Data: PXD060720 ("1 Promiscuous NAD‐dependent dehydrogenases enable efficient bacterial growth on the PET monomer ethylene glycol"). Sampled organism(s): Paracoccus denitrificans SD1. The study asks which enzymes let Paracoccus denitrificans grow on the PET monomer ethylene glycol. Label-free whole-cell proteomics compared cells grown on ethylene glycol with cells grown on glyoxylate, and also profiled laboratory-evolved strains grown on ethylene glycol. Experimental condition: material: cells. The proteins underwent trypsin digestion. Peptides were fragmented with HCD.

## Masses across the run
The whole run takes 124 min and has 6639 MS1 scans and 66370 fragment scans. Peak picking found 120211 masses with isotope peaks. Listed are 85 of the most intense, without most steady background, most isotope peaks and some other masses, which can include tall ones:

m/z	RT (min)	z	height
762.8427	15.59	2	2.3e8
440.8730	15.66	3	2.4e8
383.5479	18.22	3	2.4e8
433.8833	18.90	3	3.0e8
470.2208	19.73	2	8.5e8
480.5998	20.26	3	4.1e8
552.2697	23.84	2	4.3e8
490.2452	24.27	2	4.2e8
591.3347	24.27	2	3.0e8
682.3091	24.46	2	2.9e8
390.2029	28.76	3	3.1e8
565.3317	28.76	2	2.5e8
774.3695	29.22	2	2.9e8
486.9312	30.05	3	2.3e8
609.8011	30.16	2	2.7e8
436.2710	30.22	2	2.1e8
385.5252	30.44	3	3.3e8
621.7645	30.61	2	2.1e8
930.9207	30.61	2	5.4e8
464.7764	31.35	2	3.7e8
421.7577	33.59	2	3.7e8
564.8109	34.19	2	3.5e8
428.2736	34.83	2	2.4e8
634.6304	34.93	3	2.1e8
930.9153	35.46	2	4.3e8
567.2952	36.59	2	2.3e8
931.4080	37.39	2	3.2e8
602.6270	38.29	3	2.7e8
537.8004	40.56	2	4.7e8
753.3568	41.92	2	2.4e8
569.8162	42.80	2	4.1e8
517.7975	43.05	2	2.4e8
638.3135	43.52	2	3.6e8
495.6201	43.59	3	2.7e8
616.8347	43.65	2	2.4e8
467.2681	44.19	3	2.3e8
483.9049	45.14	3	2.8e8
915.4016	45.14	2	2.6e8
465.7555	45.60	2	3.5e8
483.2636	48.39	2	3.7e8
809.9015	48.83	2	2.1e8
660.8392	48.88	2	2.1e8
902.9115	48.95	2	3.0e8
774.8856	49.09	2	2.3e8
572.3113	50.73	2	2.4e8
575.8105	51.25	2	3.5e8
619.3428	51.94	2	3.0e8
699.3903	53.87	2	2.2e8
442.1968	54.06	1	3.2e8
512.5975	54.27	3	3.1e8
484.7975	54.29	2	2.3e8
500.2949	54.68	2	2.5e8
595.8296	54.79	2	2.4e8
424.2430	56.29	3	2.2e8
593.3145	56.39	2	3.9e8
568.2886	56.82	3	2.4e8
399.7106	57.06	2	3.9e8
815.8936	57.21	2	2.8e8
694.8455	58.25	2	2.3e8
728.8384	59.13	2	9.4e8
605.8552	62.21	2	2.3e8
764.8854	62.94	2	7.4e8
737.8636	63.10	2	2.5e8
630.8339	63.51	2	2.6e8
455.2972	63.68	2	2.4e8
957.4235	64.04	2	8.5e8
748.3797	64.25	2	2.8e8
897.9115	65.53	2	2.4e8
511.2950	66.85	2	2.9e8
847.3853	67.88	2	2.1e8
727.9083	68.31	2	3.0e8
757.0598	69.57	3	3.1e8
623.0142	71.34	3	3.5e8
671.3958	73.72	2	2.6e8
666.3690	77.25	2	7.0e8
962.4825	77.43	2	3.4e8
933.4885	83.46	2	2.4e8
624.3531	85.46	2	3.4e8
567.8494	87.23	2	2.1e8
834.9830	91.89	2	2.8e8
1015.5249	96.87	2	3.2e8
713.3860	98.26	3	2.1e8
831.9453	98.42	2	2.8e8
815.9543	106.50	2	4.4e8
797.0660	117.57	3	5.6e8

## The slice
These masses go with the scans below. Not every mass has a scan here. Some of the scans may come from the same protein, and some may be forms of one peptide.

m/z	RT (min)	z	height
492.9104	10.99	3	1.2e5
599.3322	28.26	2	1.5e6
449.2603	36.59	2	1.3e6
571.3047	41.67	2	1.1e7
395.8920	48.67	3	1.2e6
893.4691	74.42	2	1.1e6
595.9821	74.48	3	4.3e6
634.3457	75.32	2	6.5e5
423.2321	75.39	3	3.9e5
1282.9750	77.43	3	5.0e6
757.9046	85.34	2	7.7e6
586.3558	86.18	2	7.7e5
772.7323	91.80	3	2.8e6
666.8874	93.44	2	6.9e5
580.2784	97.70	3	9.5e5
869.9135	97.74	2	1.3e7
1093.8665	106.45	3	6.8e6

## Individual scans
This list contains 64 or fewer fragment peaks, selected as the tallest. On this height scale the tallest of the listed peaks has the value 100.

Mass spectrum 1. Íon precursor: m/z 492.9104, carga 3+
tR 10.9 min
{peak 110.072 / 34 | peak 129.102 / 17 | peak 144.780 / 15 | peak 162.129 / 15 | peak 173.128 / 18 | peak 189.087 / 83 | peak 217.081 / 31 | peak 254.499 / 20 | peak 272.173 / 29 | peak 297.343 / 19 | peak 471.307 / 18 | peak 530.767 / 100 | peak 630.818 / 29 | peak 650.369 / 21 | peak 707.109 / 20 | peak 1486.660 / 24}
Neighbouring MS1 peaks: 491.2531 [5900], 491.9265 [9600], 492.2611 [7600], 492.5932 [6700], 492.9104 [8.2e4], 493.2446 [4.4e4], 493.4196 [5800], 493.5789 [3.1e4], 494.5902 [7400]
Peak labels: 110.072: H immonium, 189.087: a2, 217.081: b2, 272.173: y2, 530.767: y10++, 630.818: y12++, 650.369: y6
Rank 1: SETVASDHVAAHPR (0.90)
Source protein: Amino acid/amide ABC transporter membrane protein 2, HAAT family (Pden_1713, A1B2R6)

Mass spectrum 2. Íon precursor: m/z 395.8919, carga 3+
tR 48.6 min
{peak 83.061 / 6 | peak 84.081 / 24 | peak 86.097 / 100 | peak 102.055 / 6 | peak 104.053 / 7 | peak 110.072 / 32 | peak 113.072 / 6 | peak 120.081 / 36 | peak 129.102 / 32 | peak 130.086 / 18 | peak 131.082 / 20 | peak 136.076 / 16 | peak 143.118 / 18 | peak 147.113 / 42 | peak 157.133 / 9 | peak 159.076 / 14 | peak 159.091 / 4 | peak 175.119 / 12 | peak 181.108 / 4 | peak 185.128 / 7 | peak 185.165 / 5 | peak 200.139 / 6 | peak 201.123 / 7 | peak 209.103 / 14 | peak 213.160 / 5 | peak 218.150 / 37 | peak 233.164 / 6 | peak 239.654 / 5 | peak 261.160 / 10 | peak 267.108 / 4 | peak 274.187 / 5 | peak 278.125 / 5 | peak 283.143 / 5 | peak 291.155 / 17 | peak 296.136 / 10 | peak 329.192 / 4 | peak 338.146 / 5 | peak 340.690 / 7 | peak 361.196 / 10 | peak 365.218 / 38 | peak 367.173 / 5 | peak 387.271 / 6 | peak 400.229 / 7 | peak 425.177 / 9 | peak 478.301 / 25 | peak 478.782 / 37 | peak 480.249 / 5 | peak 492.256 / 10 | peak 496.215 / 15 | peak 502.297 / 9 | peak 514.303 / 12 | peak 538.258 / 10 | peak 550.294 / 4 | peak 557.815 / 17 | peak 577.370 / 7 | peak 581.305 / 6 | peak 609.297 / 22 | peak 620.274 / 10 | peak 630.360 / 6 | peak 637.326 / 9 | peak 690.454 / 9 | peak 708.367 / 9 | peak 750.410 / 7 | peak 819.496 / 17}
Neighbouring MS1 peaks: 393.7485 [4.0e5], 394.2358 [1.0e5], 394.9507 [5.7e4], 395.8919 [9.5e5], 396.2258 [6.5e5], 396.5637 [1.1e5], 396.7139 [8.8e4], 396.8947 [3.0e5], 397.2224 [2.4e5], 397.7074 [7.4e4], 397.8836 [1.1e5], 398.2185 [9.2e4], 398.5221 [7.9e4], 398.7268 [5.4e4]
Peak labels: 84.081: K-NH3 immonium, 86.097: L/I immonium, 102.055: E immonium, 110.072: H immonium, 120.081: F immonium, 129.102: y1-H2O, 130.086: y1-NH3, 131.082: a2, 147.113: y1, 159.076: b2, 181.108: int. AH-CO, 185.165: int. LV-CO, 200.139: y2-H2O, 201.123: y2-NH3, 209.103: int. AH, 213.160: int. LV, 218.150: y2, 233.164: int. IF-CO, 239.654: y4++, 261.160: int. IF, 267.108: int. HE, 278.125: int. SAH-H2O, 296.136: int. SAH, 338.146: int. AHE, 365.218: y3, 367.173: b4, 425.177: int. SAHE, 478.301: y4, 478.782: y8++, 496.215: b5, 514.303: y9++, 557.815: y10++, 577.370: y5, 581.305: a6, 609.297: b6, 690.454: y6, 708.367: b7, 819.496: y7
Rank 1: ASAHELVIFAK (0.99)
Source protein: DNA repair protein RadA (radA, A1B913)

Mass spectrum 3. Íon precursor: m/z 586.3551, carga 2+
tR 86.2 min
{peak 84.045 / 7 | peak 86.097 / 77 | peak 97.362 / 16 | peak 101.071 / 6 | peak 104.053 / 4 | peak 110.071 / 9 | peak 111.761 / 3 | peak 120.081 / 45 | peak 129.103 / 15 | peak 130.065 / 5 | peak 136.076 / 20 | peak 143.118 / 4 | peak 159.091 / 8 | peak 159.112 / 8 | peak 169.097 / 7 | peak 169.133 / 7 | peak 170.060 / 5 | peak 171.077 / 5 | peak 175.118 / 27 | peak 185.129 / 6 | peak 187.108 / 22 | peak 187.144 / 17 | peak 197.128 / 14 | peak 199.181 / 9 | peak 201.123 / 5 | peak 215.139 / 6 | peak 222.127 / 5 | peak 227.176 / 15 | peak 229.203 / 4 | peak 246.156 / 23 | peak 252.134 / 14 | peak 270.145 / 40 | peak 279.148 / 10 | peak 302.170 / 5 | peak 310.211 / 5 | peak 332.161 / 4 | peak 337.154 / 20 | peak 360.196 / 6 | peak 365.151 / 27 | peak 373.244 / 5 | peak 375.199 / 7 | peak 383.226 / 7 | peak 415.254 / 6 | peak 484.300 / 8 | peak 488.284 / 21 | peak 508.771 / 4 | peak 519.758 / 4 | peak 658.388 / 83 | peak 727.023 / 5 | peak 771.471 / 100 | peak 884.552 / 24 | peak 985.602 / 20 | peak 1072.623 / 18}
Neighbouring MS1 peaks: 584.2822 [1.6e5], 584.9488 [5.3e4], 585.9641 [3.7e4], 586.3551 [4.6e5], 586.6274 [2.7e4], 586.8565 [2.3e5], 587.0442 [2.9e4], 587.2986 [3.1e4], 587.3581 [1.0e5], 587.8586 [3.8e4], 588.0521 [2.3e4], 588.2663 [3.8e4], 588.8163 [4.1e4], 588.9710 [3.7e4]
Peak labels: 84.045: E-H2O immonium, 86.097: L/I immonium, 159.112: a2, 169.097: b2-H2O, 175.118: y1, 185.129: int. LA, 187.108: b2, 187.144: int. TI-CO, 197.128: int. TI-H2O, 199.181: int. IL-CO, 215.139: int. TI, 227.176: int. IL, 246.156: y2, 270.145: b3-H2O, 302.170: int. STI, 375.199: y3, 383.226: b4-H2O, 415.254: int. STIL, 484.300: y9-H2O++, 488.284: y4, 658.388: y6, 771.471: y7, 884.552: y8, 985.602: y9
Rank 1: VSTILAVLEAR (0.99)
Source protein: DNA repair protein RadA (radA, A1B913)

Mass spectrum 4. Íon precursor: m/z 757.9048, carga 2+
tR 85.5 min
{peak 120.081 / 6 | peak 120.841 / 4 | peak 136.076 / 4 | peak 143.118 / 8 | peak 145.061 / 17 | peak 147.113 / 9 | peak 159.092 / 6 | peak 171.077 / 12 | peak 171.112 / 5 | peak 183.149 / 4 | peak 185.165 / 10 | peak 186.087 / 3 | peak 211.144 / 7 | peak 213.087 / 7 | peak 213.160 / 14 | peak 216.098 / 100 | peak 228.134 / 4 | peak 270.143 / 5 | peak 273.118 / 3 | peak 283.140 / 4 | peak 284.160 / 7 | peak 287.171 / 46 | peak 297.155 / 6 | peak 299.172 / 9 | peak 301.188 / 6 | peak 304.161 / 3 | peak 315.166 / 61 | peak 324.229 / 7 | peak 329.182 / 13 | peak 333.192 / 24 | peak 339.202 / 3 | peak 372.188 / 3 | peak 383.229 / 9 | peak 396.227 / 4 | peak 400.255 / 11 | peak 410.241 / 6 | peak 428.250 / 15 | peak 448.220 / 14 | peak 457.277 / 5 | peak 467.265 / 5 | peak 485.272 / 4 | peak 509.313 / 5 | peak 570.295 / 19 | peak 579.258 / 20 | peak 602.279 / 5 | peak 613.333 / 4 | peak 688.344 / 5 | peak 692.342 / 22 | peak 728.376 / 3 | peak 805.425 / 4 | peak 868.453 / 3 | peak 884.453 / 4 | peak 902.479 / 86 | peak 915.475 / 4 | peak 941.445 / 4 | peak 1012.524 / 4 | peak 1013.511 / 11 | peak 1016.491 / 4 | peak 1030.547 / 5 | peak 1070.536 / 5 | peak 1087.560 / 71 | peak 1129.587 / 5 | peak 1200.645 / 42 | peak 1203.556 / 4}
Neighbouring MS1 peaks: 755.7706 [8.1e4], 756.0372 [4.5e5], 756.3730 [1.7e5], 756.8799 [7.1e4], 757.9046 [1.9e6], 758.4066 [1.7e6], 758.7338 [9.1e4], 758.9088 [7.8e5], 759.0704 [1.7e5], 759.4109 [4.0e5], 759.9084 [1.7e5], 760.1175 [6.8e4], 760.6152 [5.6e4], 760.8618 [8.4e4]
Peak labels: 143.118: int. AV-CO, 145.061: b2, 147.113: y1, 159.092: W immonium, 171.112: int. AV, 183.149: int. PI-CO, 185.165: int. VL-CO, 186.087: int. GQ, 211.144: int. PI, 213.160: int. VL, 216.098: b3, 228.134: int. GAV, 283.140: int. GQP, 287.171: a4, 297.155: b4-H2O, 299.172: int. LGQ, 315.166: b4, 324.229: int. PIL, 333.192: y2, 339.202: int. QPI, 396.227: int. LGQP, 400.255: a5, 410.241: b5-H2O, 428.250: b5, 448.220: y3, 457.277: a6, 467.265: b6-H2O, 485.272: b6, 570.295: int. PILMD, 579.258: y4, 613.333: b7, 692.342: y5, 805.425: y6, 902.479: y7, 1012.524: y8-H2O, 1013.511: y8-NH3, 1030.547: y8, 1070.536: y9-NH3, 1087.560: y9, 1200.645: y10
Rank 1: SGAVLGQPILMDWK (0.99)
Source protein: Inositol 2-dehydrogenase (iolG, A1B2N1)

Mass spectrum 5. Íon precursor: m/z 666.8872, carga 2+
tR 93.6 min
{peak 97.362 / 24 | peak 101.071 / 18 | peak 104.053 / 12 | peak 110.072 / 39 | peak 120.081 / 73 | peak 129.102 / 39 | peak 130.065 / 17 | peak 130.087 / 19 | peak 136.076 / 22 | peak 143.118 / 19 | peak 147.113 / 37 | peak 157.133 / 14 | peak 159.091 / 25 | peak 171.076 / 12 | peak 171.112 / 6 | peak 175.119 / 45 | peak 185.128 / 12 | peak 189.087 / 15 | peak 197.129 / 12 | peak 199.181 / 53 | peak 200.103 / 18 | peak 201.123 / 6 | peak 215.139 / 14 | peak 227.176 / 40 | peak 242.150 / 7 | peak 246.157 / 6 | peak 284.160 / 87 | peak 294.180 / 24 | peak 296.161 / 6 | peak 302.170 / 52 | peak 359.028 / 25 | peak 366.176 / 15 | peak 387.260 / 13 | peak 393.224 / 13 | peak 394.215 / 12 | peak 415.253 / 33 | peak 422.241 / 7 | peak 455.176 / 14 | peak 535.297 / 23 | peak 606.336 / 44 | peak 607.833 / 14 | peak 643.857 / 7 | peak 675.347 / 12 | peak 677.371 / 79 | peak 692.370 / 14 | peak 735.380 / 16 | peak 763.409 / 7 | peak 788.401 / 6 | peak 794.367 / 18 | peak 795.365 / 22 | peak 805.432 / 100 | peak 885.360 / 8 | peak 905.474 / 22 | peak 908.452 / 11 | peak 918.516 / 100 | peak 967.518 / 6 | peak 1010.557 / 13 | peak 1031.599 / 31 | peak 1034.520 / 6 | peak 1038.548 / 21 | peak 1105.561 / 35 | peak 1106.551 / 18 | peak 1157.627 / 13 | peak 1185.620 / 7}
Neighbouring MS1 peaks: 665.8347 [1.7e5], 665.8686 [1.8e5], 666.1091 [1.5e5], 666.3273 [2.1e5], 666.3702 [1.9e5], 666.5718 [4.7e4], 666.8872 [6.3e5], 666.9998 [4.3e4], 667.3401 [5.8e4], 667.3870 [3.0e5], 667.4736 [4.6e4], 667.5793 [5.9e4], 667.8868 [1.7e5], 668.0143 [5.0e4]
Peak labels: 101.071: Q immonium, 120.081: F immonium, 171.076: b2-H2O, 175.119: y1, 189.087: b2, 197.129: int. TL-H2O, 199.181: int. LL-CO, 200.103: int. QA, 215.139: int. TL, 227.176: int. LL, 242.150: int. LQ, 246.157: y2, 284.160: b3-H2O, 302.170: b3, 387.260: a4, 393.224: y3, 415.253: b4, 535.297: y5, 606.336: y6, 677.371: y7, 788.401: y8-NH3, 805.432: y8, 918.516: y9, 1031.599: y10
Rank 1: STLLLQAAAAFAR (0.99)
Source protein: DNA repair protein RadA (radA, A1B913)

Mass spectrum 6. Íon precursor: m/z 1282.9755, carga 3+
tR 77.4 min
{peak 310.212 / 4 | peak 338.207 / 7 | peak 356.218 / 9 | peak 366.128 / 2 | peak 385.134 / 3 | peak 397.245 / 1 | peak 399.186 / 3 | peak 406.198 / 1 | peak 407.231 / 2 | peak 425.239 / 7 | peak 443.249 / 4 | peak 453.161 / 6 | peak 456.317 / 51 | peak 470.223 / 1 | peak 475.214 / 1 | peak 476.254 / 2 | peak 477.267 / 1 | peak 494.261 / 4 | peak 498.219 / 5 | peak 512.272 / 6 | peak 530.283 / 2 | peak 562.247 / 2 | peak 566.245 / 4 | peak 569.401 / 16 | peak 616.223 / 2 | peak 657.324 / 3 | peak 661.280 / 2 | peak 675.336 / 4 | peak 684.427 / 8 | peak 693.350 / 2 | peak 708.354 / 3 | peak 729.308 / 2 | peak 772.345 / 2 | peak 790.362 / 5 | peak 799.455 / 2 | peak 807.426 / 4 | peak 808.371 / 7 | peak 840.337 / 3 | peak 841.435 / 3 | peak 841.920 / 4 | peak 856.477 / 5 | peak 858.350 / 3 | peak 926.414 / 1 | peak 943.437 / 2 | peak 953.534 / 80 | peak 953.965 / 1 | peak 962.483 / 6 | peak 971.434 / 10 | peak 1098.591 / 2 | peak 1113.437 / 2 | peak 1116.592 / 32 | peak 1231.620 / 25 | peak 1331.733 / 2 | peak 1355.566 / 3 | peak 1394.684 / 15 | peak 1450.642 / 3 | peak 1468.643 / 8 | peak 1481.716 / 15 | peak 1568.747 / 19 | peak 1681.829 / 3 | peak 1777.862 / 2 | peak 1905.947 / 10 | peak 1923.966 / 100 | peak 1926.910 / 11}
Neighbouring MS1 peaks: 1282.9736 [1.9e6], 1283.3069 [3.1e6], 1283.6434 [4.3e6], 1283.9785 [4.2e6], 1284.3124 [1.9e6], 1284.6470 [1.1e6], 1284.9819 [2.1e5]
Peak labels: none
Rank 1: none found

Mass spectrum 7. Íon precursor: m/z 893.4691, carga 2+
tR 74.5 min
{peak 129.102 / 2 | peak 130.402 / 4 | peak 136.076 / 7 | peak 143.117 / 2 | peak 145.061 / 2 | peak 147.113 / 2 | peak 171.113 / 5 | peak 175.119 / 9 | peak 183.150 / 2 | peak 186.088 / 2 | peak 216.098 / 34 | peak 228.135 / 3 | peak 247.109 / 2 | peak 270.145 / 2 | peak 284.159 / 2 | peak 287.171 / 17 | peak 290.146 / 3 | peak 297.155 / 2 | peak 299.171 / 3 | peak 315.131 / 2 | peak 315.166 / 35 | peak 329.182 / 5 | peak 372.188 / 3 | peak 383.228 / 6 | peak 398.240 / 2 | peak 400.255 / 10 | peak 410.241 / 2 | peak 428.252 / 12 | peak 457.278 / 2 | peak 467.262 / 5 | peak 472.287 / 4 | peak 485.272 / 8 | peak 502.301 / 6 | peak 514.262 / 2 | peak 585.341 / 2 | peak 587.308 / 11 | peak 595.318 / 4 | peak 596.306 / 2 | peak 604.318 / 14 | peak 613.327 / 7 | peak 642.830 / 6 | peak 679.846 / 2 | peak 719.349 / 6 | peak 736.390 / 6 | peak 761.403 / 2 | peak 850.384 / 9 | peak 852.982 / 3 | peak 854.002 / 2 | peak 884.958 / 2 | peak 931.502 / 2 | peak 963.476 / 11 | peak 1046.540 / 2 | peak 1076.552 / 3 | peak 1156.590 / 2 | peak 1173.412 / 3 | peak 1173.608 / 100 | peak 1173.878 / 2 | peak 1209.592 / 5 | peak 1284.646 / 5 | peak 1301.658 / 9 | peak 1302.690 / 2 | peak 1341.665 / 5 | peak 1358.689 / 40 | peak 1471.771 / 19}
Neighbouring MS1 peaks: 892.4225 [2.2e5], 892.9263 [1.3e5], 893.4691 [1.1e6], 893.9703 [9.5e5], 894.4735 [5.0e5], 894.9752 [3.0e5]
Compared with scan 4, this peptide measures about 271.13 Da heavier. The peaks in common include scan 4's b2, b3, b4, b5, b6 and b7. Moved by the same mass: that scan's y2 to 604.318 (y4 here), y3 to 719.349 (y5 here), y4 to 850.384 (y6 here), y5 to 963.476 (y7 here), y6 to 1076.552 (y8 here).
Peak labels: 143.117: int. AV-CO, 145.061: b2, 171.113: int. AV, 175.119: y1, 186.088: int. GQ, 216.098: b3, 228.135: int. GAV, 287.171: a4, 290.146: y2, 297.155: b4-H2O, 299.171: int. LGQ, 315.166: b4, 398.240: int. VLGQ, 400.255: a5, 410.241: b5-H2O, 428.252: b5, 457.278: a6, 467.262: b6-H2O, 485.272: b6, 587.308: y9++, 595.318: b7-H2O, 596.306: b7-NH3, 604.318: y4, 613.327: b7, 642.830: y10-NH3++, 679.846: y11++, 719.349: y5, 736.390: y12++, 850.384: y6, 884.958: prec-NH3++, 963.476: y7, 1076.552: y8, 1156.590: y9-NH3, 1173.608: y9, 1284.646: y10-NH3, 1301.658: y10, 1341.665: y11-NH3, 1358.689: y11, 1471.771: y12
Rank 1: SGAVLGQPILMDWKDR (0.99)
Source protein: Inositol 2-dehydrogenase (iolG, A1B2N1)

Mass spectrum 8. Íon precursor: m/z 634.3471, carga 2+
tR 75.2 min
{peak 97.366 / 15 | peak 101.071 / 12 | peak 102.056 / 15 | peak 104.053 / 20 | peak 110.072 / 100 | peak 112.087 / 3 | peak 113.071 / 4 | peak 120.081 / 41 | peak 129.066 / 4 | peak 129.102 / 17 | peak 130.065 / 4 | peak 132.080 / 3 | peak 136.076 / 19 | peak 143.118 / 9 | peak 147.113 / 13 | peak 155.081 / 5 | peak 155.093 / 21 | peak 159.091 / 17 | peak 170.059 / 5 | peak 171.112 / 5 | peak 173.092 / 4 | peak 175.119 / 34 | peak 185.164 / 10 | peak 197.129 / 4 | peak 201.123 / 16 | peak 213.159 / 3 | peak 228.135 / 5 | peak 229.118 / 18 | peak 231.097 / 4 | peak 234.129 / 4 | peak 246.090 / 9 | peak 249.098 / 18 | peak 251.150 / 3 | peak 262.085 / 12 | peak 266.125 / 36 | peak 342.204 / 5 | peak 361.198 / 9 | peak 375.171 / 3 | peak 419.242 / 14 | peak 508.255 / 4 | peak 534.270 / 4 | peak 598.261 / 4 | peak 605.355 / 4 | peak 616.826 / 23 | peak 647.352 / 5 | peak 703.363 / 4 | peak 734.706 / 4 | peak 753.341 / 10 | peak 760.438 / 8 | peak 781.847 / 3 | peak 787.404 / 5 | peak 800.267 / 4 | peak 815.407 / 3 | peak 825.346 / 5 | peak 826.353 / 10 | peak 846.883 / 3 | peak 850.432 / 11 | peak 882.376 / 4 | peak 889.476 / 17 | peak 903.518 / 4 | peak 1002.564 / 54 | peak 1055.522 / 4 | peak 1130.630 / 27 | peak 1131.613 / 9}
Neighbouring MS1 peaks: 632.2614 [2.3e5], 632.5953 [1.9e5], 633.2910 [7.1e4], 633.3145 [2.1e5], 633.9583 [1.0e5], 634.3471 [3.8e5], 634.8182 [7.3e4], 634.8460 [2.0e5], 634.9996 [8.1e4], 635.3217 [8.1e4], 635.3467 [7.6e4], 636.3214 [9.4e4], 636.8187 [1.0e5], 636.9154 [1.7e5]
Peak labels: 101.071: Q immonium, 102.056: E immonium, 104.053: M immonium, 110.072: H immonium, 112.087: R-NH3 immonium, 175.119: y1, 201.123: int. ID-CO, 229.118: int. ID, 249.098: b2-NH3, 266.125: b2, 342.204: int. IID, 361.198: b3-H2O, 419.242: y3, 508.255: b4, 534.270: y4, 647.352: y5, 760.438: y6, 889.476: y7, 1002.564: y8, 1130.630: y9
Rank 1: HQLEIIDMLR (0.99)
Source protein: ABC transporter related protein (Pden_4828, A1BBJ5)

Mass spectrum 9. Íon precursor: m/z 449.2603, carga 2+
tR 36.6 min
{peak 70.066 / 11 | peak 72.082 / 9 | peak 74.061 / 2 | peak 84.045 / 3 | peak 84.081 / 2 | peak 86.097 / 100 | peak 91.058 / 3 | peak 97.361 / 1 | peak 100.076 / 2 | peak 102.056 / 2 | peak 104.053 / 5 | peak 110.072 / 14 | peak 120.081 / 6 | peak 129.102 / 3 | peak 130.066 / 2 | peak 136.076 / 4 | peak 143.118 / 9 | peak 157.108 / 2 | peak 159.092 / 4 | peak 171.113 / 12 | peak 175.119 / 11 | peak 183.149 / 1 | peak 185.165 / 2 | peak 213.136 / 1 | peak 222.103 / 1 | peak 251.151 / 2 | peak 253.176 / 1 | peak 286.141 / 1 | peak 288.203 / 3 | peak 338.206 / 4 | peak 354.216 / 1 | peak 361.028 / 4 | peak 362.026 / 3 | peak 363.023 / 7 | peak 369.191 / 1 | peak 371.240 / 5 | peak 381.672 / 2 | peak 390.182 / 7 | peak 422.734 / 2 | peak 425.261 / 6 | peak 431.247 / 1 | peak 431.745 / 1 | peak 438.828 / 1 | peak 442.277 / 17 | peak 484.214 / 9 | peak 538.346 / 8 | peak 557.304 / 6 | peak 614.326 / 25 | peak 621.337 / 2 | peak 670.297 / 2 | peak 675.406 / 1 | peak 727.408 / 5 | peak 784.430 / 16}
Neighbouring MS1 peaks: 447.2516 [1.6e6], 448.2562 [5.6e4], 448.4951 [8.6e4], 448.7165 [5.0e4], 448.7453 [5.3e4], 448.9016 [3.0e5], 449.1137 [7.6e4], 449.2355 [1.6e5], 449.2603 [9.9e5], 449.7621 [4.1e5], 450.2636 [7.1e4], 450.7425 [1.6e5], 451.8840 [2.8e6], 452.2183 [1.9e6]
Peak labels: 70.066: P immonium, 72.082: V immonium, 86.097: L/I immonium, 143.118: a2, 157.108: y1-H2O, 171.113: b2, 175.119: y1, 286.141: int. LGD, 354.216: y3-NH3, 371.240: y3, 442.277: y4, 557.304: y5, 614.326: y6, 727.408: y7, 784.430: y8
Rank 1: LGLGDAPVR (0.99)
Source protein: DNA repair protein RadA (radA, A1B913)

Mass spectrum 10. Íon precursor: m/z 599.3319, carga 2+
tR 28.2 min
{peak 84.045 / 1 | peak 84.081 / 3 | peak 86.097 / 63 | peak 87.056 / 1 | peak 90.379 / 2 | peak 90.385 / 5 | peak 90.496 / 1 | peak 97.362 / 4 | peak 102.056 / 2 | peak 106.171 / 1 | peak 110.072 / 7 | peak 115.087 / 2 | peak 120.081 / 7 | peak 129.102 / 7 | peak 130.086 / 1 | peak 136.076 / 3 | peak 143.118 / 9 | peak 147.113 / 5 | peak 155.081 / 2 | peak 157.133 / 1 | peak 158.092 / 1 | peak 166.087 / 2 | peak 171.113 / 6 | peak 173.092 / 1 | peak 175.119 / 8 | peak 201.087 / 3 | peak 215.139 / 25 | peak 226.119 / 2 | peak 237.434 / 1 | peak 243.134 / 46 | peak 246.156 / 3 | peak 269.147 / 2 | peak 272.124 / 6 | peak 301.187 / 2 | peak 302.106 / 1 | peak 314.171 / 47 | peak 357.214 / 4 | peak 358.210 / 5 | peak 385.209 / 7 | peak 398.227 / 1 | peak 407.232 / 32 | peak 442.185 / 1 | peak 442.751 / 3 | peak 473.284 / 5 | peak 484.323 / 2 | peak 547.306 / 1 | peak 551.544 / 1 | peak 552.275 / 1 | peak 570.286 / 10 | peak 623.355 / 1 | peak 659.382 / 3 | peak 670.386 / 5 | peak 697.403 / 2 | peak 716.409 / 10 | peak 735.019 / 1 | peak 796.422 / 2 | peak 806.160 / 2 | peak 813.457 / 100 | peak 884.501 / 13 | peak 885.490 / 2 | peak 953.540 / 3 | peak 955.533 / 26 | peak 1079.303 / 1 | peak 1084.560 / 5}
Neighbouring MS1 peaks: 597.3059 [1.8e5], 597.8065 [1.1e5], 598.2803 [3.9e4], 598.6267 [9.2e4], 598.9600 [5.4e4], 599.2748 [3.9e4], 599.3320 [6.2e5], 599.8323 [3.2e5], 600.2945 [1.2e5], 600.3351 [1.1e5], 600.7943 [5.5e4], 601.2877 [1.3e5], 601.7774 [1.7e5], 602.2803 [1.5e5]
Peak labels: 84.045: E-H2O immonium, 86.097: L/I immonium, 102.056: E immonium, 143.118: int. VA-CO, 155.081: int. PG, 158.092: y1-NH3, 171.113: int. VA, 173.092: int. EA-CO, 175.119: y1, 201.087: int. EA, 215.139: a2, 226.119: int. APG, 243.134: b2, 272.124: int. EAA, 314.171: b3, 357.214: a4, 385.209: b4, 398.227: y8-H2O++, 407.232: y8++, 442.751: y9++, 473.284: y4, 659.382: y6, 716.409: y7, 796.422: b9, 813.457: y8, 884.501: y9, 955.533: y10
Rank 1: IEAAPGSVAQVR (0.99)
Source protein: DNA repair protein RadA (radA, A1B913)

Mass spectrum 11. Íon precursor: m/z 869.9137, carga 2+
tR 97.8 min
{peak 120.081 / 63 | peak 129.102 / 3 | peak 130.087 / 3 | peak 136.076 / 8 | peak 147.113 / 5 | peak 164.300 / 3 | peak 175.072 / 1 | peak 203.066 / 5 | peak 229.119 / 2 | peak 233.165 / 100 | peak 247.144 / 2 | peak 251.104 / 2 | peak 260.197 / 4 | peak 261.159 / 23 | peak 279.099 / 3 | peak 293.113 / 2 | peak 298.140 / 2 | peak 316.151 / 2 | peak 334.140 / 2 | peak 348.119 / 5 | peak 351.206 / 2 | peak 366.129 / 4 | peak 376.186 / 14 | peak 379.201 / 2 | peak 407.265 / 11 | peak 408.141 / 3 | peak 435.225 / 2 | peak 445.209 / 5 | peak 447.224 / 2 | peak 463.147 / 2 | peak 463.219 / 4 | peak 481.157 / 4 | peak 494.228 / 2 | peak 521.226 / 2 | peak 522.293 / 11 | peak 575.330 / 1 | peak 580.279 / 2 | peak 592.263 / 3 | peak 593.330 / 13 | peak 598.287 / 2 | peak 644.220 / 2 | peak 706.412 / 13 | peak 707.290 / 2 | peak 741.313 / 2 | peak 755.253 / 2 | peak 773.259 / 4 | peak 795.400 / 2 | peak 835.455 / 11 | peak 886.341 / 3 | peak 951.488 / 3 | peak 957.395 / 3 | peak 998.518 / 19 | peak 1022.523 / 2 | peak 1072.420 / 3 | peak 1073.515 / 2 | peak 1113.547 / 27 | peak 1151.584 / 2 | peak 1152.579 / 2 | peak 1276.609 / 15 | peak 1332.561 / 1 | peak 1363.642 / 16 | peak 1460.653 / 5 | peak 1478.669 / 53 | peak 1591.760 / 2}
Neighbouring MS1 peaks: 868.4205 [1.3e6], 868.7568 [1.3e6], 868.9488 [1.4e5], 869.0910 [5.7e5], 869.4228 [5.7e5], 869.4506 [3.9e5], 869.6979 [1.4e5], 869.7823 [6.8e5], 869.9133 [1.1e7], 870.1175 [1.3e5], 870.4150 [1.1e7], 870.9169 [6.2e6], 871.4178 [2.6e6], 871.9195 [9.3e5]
Peak labels: 120.081: F immonium, 129.102: y1-H2O, 130.087: y1-NH3, 136.076: Y immonium, 147.113: y1, 175.072: int. DS-CO, 203.066: int. DS, 229.119: int. ID, 233.165: a2, 251.104: int. SY, 260.197: y2, 261.159: b2, 279.099: int. YD, 293.113: int. YE, 298.140: int. IDS-H2O, 316.151: int. IDS, 334.140: int. ADF, 348.119: int. DSY-H2O, 366.129: int. DSY, 376.186: b3, 407.265: y3, 408.141: int. DYE, 435.225: a4, 445.209: b4-H2O, 447.224: int. LADF, 463.219: b4, 481.157: int. DSYD, 521.226: int. DYEL, 522.293: y4, 593.330: y5, 706.412: y6, 741.313: b6, 835.455: y7, 998.518: y8, 1113.547: y9, 1276.609: y10, 1332.561: b11, 1363.642: y11, 1460.653: y12-H2O, 1478.669: y12, 1591.760: y13
Rank 1: FIDSYDYELADFLK (0.99)
Source protein: Inositol 2-dehydrogenase (iolG, A1B2N1)

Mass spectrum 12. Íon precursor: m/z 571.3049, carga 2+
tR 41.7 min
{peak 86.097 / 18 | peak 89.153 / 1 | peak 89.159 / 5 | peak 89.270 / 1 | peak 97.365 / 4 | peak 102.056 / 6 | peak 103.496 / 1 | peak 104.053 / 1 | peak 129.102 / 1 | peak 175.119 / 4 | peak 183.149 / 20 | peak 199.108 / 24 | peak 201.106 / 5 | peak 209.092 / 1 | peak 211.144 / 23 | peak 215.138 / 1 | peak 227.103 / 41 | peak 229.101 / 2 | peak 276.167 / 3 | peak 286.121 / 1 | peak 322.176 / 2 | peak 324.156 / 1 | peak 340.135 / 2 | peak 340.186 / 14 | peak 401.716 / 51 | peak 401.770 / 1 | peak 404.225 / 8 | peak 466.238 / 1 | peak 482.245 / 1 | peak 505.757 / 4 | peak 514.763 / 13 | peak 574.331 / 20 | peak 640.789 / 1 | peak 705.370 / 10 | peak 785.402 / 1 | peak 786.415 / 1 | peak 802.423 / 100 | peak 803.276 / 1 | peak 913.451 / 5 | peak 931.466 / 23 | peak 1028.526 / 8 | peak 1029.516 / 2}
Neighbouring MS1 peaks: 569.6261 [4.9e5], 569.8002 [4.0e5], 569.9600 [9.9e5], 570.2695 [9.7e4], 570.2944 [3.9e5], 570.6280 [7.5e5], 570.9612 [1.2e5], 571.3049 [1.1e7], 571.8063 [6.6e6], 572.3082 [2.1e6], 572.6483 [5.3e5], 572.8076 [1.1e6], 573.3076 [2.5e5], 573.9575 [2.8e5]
Peak labels: 86.097: L/I immonium, 102.056: E immonium, 104.053: M immonium, 175.119: y1, 183.149: a2, 199.108: int. PE-CO, 201.106: int. PM-CO, 209.092: int. PE-H2O, 211.144: b2, 227.103: int. PE, 229.101: int. PM, 276.167: y2, 286.121: int. PMG, 322.176: b3-H2O, 324.156: int. PEP, 340.186: b3, 401.716: y7++, 404.225: y3, 466.238: y8++, 505.757: y9-H2O++, 514.763: y9++, 574.331: y5, 705.370: y6, 785.402: y7-NH3, 802.423: y7, 913.451: y8-H2O, 931.466: y8, 1028.526: y9
Rank 1: LPEPMGIQTR (0.99)
Source protein: Inositol 2-dehydrogenase (iolG, A1B2N1)

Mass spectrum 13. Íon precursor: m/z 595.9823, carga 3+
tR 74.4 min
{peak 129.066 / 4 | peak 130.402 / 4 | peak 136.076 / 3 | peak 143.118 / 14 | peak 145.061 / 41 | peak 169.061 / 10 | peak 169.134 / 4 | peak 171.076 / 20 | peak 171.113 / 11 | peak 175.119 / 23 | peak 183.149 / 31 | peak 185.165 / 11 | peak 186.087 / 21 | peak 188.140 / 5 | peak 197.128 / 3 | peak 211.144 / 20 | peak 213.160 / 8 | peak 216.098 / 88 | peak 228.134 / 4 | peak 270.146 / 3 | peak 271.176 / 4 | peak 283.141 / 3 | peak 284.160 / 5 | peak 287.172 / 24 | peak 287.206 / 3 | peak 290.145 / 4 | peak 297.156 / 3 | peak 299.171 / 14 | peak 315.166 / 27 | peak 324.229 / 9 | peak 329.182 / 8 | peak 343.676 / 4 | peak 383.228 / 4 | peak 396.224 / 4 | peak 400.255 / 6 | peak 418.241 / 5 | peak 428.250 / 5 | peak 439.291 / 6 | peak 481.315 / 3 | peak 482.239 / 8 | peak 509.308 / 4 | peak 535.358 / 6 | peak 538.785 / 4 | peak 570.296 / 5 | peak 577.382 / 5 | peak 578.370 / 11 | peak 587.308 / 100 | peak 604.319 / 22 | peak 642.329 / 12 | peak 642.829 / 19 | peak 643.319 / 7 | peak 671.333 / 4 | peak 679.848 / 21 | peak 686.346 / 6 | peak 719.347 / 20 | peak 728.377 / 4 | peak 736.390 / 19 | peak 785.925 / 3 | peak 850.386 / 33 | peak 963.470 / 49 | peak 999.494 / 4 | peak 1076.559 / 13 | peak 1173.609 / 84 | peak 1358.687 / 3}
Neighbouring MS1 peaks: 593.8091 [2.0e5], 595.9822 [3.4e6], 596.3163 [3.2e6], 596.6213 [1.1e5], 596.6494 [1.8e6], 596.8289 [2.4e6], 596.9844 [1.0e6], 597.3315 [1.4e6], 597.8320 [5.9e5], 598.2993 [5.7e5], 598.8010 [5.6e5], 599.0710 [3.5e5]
Same neutral mass as scan 7, in a different charge state and at about the same time. The peaks in common include scan 7's y6, y7, y8, y9, y9++, y11, y11++ and y12++.
Peak labels: 129.066: int. GA, 143.118: int. AV-CO, 145.061: b2, 171.113: int. AV, 175.119: y1, 183.149: int. PI-CO, 185.165: int. VL-CO, 186.087: int. GQ, 211.144: int. PI, 213.160: int. VL, 216.098: b3, 228.134: int. GAV, 283.141: int. GQP, 287.172: a4, 290.145: y2, 297.156: b4-H2O, 299.171: int. LGQ, 315.166: b4, 324.229: int. PIL, 396.224: int. LGQP, 400.255: a5, 418.241: y3, 428.250: b5, 482.239: y7++, 538.785: y8++, 570.296: int. PILMD, 587.308: y9++, 604.319: y4, 642.329: y10-H2O++, 642.829: y10-NH3++, 671.333: y11-NH3++, 679.848: y11++, 719.347: y5, 736.390: y12++, 785.925: y13++, 850.386: y6, 963.470: y7, 1076.559: y8, 1173.609: y9, 1358.687: y11
Rank 1: SGAVLGQPILMDWKDR (0.99)
Source protein: Inositol 2-dehydrogenase (iolG, A1B2N1)

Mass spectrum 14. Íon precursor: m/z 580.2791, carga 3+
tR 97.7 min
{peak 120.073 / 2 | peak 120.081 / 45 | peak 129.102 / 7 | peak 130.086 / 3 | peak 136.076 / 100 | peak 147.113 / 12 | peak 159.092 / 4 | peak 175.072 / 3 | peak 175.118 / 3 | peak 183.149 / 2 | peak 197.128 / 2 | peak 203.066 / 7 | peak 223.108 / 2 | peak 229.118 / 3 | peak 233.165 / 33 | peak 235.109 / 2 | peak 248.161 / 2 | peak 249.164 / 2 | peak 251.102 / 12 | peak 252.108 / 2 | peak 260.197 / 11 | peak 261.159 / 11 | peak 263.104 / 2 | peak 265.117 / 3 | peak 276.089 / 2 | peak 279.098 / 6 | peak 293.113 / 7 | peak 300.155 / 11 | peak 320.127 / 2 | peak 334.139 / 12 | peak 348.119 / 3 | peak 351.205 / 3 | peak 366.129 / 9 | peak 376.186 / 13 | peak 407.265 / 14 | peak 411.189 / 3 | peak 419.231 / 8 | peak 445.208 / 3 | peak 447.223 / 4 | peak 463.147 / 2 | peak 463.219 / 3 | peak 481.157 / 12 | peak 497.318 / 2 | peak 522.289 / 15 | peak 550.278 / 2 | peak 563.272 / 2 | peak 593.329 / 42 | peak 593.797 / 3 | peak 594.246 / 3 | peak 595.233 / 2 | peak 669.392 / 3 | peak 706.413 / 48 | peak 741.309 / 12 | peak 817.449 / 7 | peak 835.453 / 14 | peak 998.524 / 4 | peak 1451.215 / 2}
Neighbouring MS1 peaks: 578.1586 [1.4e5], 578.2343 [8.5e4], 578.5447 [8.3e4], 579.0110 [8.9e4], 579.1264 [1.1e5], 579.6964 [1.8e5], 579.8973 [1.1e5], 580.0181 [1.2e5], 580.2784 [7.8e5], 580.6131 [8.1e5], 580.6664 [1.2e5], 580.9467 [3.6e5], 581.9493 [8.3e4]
Same neutral mass as scan 11, at another charge and at about the same time. The peaks in common include that scan's y1, y2, y3, y4, y5, y6, y7 and y8.
Peak labels: 120.081: F immonium, 129.102: y1-H2O, 130.086: y1-NH3, 136.076: Y immonium, 147.113: y1, 175.072: int. DS-CO, 203.066: int. DS, 223.108: int. SY-CO, 229.118: int. ID, 233.165: a2, 235.109: int. DF-CO, 251.102: int. SY, 260.197: y2, 261.159: b2, 263.104: int. DF, 265.117: int. YE-CO, 279.098: int. YD, 293.113: int. YE, 300.155: int. LAD, 334.139: int. ADF, 348.119: int. DSY-H2O, 366.129: int. DSY, 376.186: b3, 407.265: y3, 445.208: b4-H2O, 447.223: int. LADF, 463.219: b4, 481.157: int. DSYD, 522.289: y4, 593.329: y5, 706.413: y6, 741.309: b6, 817.449: y7-H2O, 835.453: y7, 998.524: y8
Rank 1: FIDSYDYELADFLK (0.99)
Source protein: Inositol 2-dehydrogenase (iolG, A1B2N1)

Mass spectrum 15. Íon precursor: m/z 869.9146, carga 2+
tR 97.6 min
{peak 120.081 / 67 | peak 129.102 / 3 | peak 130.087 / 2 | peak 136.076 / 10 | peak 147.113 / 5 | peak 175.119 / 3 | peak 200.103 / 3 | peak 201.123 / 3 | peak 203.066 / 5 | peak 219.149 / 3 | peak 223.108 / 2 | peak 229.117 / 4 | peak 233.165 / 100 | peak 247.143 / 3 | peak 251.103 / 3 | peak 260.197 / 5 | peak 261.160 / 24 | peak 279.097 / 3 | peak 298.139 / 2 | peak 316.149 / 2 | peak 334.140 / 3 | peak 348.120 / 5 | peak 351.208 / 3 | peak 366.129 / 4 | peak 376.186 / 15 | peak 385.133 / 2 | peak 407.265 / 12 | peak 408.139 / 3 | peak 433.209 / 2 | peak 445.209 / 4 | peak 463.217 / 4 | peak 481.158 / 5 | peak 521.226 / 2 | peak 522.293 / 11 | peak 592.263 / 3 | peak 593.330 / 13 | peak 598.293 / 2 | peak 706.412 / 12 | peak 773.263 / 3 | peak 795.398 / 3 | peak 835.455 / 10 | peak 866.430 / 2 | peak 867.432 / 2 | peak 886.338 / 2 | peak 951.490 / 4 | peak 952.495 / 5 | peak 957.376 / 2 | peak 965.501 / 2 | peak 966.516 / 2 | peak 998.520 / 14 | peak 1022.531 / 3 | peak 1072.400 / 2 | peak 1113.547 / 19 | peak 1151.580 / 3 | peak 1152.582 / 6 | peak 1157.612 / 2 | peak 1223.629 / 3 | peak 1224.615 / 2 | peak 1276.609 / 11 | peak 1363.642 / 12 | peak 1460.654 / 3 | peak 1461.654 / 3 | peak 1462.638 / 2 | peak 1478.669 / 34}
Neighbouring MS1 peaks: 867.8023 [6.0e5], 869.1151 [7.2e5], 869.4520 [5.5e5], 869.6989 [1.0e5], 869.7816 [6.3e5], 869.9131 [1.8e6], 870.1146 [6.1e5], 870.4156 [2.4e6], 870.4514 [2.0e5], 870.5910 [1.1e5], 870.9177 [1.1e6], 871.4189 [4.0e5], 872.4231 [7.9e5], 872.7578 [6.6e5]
Same neutral mass as scan 14, in a different charge state and at about the same time. Shared peaks include that scan's y1, y2, y3, y4, y5, y6, y7 and y8.
Peak labels: 120.081: F immonium, 129.102: y1-H2O, 130.087: y1-NH3, 136.076: Y immonium, 147.113: y1, 201.123: int. ID-CO, 203.066: int. DS, 223.108: int. SY-CO, 229.117: int. ID, 233.165: a2, 251.103: int. SY, 260.197: y2, 261.160: b2, 279.097: int. YD, 298.139: int. IDS-H2O, 316.149: int. IDS, 334.140: int. ADF, 348.120: int. DSY-H2O, 366.129: int. DSY, 376.186: b3, 407.265: y3, 408.139: int. DYE, 445.209: b4-H2O, 463.217: b4, 481.158: int. DSYD, 521.226: int. DYEL, 522.293: y4, 593.330: y5, 706.412: y6, 835.455: y7, 998.520: y8, 1113.547: y9, 1276.609: y10, 1363.642: y11, 1460.654: y12-H2O, 1461.654: y12-NH3, 1478.669: y12
Rank 1: FIDSYDYELADFLK (0.99)
Source protein: Inositol 2-dehydrogenase (iolG, A1B2N1)

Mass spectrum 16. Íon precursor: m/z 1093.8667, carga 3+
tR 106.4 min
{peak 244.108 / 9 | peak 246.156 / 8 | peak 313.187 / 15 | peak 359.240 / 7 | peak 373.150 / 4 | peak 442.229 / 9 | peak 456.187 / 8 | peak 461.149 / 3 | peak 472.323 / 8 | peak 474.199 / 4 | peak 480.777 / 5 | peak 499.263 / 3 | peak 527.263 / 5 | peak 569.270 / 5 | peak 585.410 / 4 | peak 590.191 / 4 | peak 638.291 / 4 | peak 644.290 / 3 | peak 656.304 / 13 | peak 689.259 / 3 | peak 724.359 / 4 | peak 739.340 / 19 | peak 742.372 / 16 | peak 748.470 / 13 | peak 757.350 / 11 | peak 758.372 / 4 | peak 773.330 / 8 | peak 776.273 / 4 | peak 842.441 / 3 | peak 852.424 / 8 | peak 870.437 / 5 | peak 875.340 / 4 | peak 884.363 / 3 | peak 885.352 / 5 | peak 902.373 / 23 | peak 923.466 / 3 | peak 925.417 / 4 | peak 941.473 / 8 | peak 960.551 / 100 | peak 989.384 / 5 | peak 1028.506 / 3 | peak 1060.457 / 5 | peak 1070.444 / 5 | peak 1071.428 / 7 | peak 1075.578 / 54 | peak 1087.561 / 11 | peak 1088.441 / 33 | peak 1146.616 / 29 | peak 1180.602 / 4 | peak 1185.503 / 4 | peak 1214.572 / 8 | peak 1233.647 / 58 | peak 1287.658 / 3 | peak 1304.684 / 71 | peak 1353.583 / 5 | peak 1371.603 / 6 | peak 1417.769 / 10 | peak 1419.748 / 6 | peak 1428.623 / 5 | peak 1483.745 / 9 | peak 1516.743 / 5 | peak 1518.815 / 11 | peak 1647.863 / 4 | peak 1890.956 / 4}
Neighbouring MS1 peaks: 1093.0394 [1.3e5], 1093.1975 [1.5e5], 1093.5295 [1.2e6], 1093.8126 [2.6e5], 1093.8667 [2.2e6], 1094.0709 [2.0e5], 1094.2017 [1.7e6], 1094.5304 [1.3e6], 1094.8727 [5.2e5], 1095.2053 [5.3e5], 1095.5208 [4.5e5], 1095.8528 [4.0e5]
Peak labels: none
Rank 1: not identified

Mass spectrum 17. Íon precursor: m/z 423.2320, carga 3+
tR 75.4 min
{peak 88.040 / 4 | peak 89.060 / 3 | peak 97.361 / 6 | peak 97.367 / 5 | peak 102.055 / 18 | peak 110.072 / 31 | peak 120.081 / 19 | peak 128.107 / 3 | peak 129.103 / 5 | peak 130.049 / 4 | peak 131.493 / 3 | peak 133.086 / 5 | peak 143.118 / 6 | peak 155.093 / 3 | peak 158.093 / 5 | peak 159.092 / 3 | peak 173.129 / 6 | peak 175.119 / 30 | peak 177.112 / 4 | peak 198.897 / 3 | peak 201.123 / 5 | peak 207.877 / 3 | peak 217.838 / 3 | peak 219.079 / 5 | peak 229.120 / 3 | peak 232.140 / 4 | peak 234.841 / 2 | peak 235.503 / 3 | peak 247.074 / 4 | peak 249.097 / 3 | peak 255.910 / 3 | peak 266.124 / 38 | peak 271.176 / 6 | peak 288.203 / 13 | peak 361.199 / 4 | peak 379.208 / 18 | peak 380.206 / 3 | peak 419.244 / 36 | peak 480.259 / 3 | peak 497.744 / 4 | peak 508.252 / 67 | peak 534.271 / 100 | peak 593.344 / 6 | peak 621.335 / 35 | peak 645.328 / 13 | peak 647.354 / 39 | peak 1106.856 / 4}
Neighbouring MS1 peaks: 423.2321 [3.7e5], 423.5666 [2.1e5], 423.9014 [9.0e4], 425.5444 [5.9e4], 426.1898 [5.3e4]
The same neutral mass as scan 8, in a different charge state and at about the same time. The peaks in common include that scan's b2, b4, y1, y3, y4 and y5.
Peak labels: 88.040: D immonium, 102.055: E immonium, 110.072: H immonium, 158.093: y1-NH3, 175.119: y1, 201.123: int. ID-CO, 219.079: int. DM-CO, 229.120: int. ID, 247.074: int. DM, 249.097: b2-NH3, 266.124: b2, 271.176: y2-NH3, 288.203: y2, 361.199: b3-H2O, 379.208: b3, 419.244: y3, 480.259: a4, 508.252: b4, 534.271: y4, 593.344: a5, 621.335: b5, 647.354: y5
Rank 1: HQLEIIDMLR (0.99)
Source protein: ABC transporter related protein (Pden_4828, A1BBJ5)

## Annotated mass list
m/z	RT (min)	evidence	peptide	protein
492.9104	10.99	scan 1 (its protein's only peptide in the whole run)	SETVASDHVAAHPR	Amino acid/amide ABC transporter membrane protein 2, HAAT family (A1B2R6) (rests on one peptide)
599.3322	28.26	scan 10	IEAAPGSVAQVR	radA
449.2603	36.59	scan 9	LGLGDAPVR	radA
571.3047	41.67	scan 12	LPEPMGIQTR	iolG
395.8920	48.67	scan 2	ASAHELVIFAK	radA
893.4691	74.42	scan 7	SGAVLGQPILMDWKDR	iolG
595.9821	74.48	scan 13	SGAVLGQPILMDWKDR	iolG
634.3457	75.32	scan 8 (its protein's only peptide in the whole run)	HQLEIIDMLR	ABC transporter related protein (A1BBJ5) (rests on one peptide)
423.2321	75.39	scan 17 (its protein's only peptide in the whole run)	HQLEIIDMLR	ABC transporter related protein (A1BBJ5) (rests on one peptide)
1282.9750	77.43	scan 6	unknown	-
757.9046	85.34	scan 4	SGAVLGQPILMDWK	iolG
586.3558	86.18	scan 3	VSTILAVLEAR	radA
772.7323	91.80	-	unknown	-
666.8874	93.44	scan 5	STLLLQAAAAFAR	radA
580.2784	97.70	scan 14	FIDSYDYELADFLK	iolG
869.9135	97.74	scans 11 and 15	FIDSYDYELADFLK	iolG
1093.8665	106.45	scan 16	unknown	-

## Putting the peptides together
- Scans 2, 3, 5, 9 and 10: 5 peptides of DNA repair protein RadA (radA, A1B913). These scans cover residues 102-114, 138-146, 181-203 and 332-342 of its 454 residues.
- Scans 4, 7, 11, 12, 13, 14 and 15: 4 peptides of Inositol 2-dehydrogenase (iolG, A1B2N1). These scans cover residues 249-288 of its 336 residues.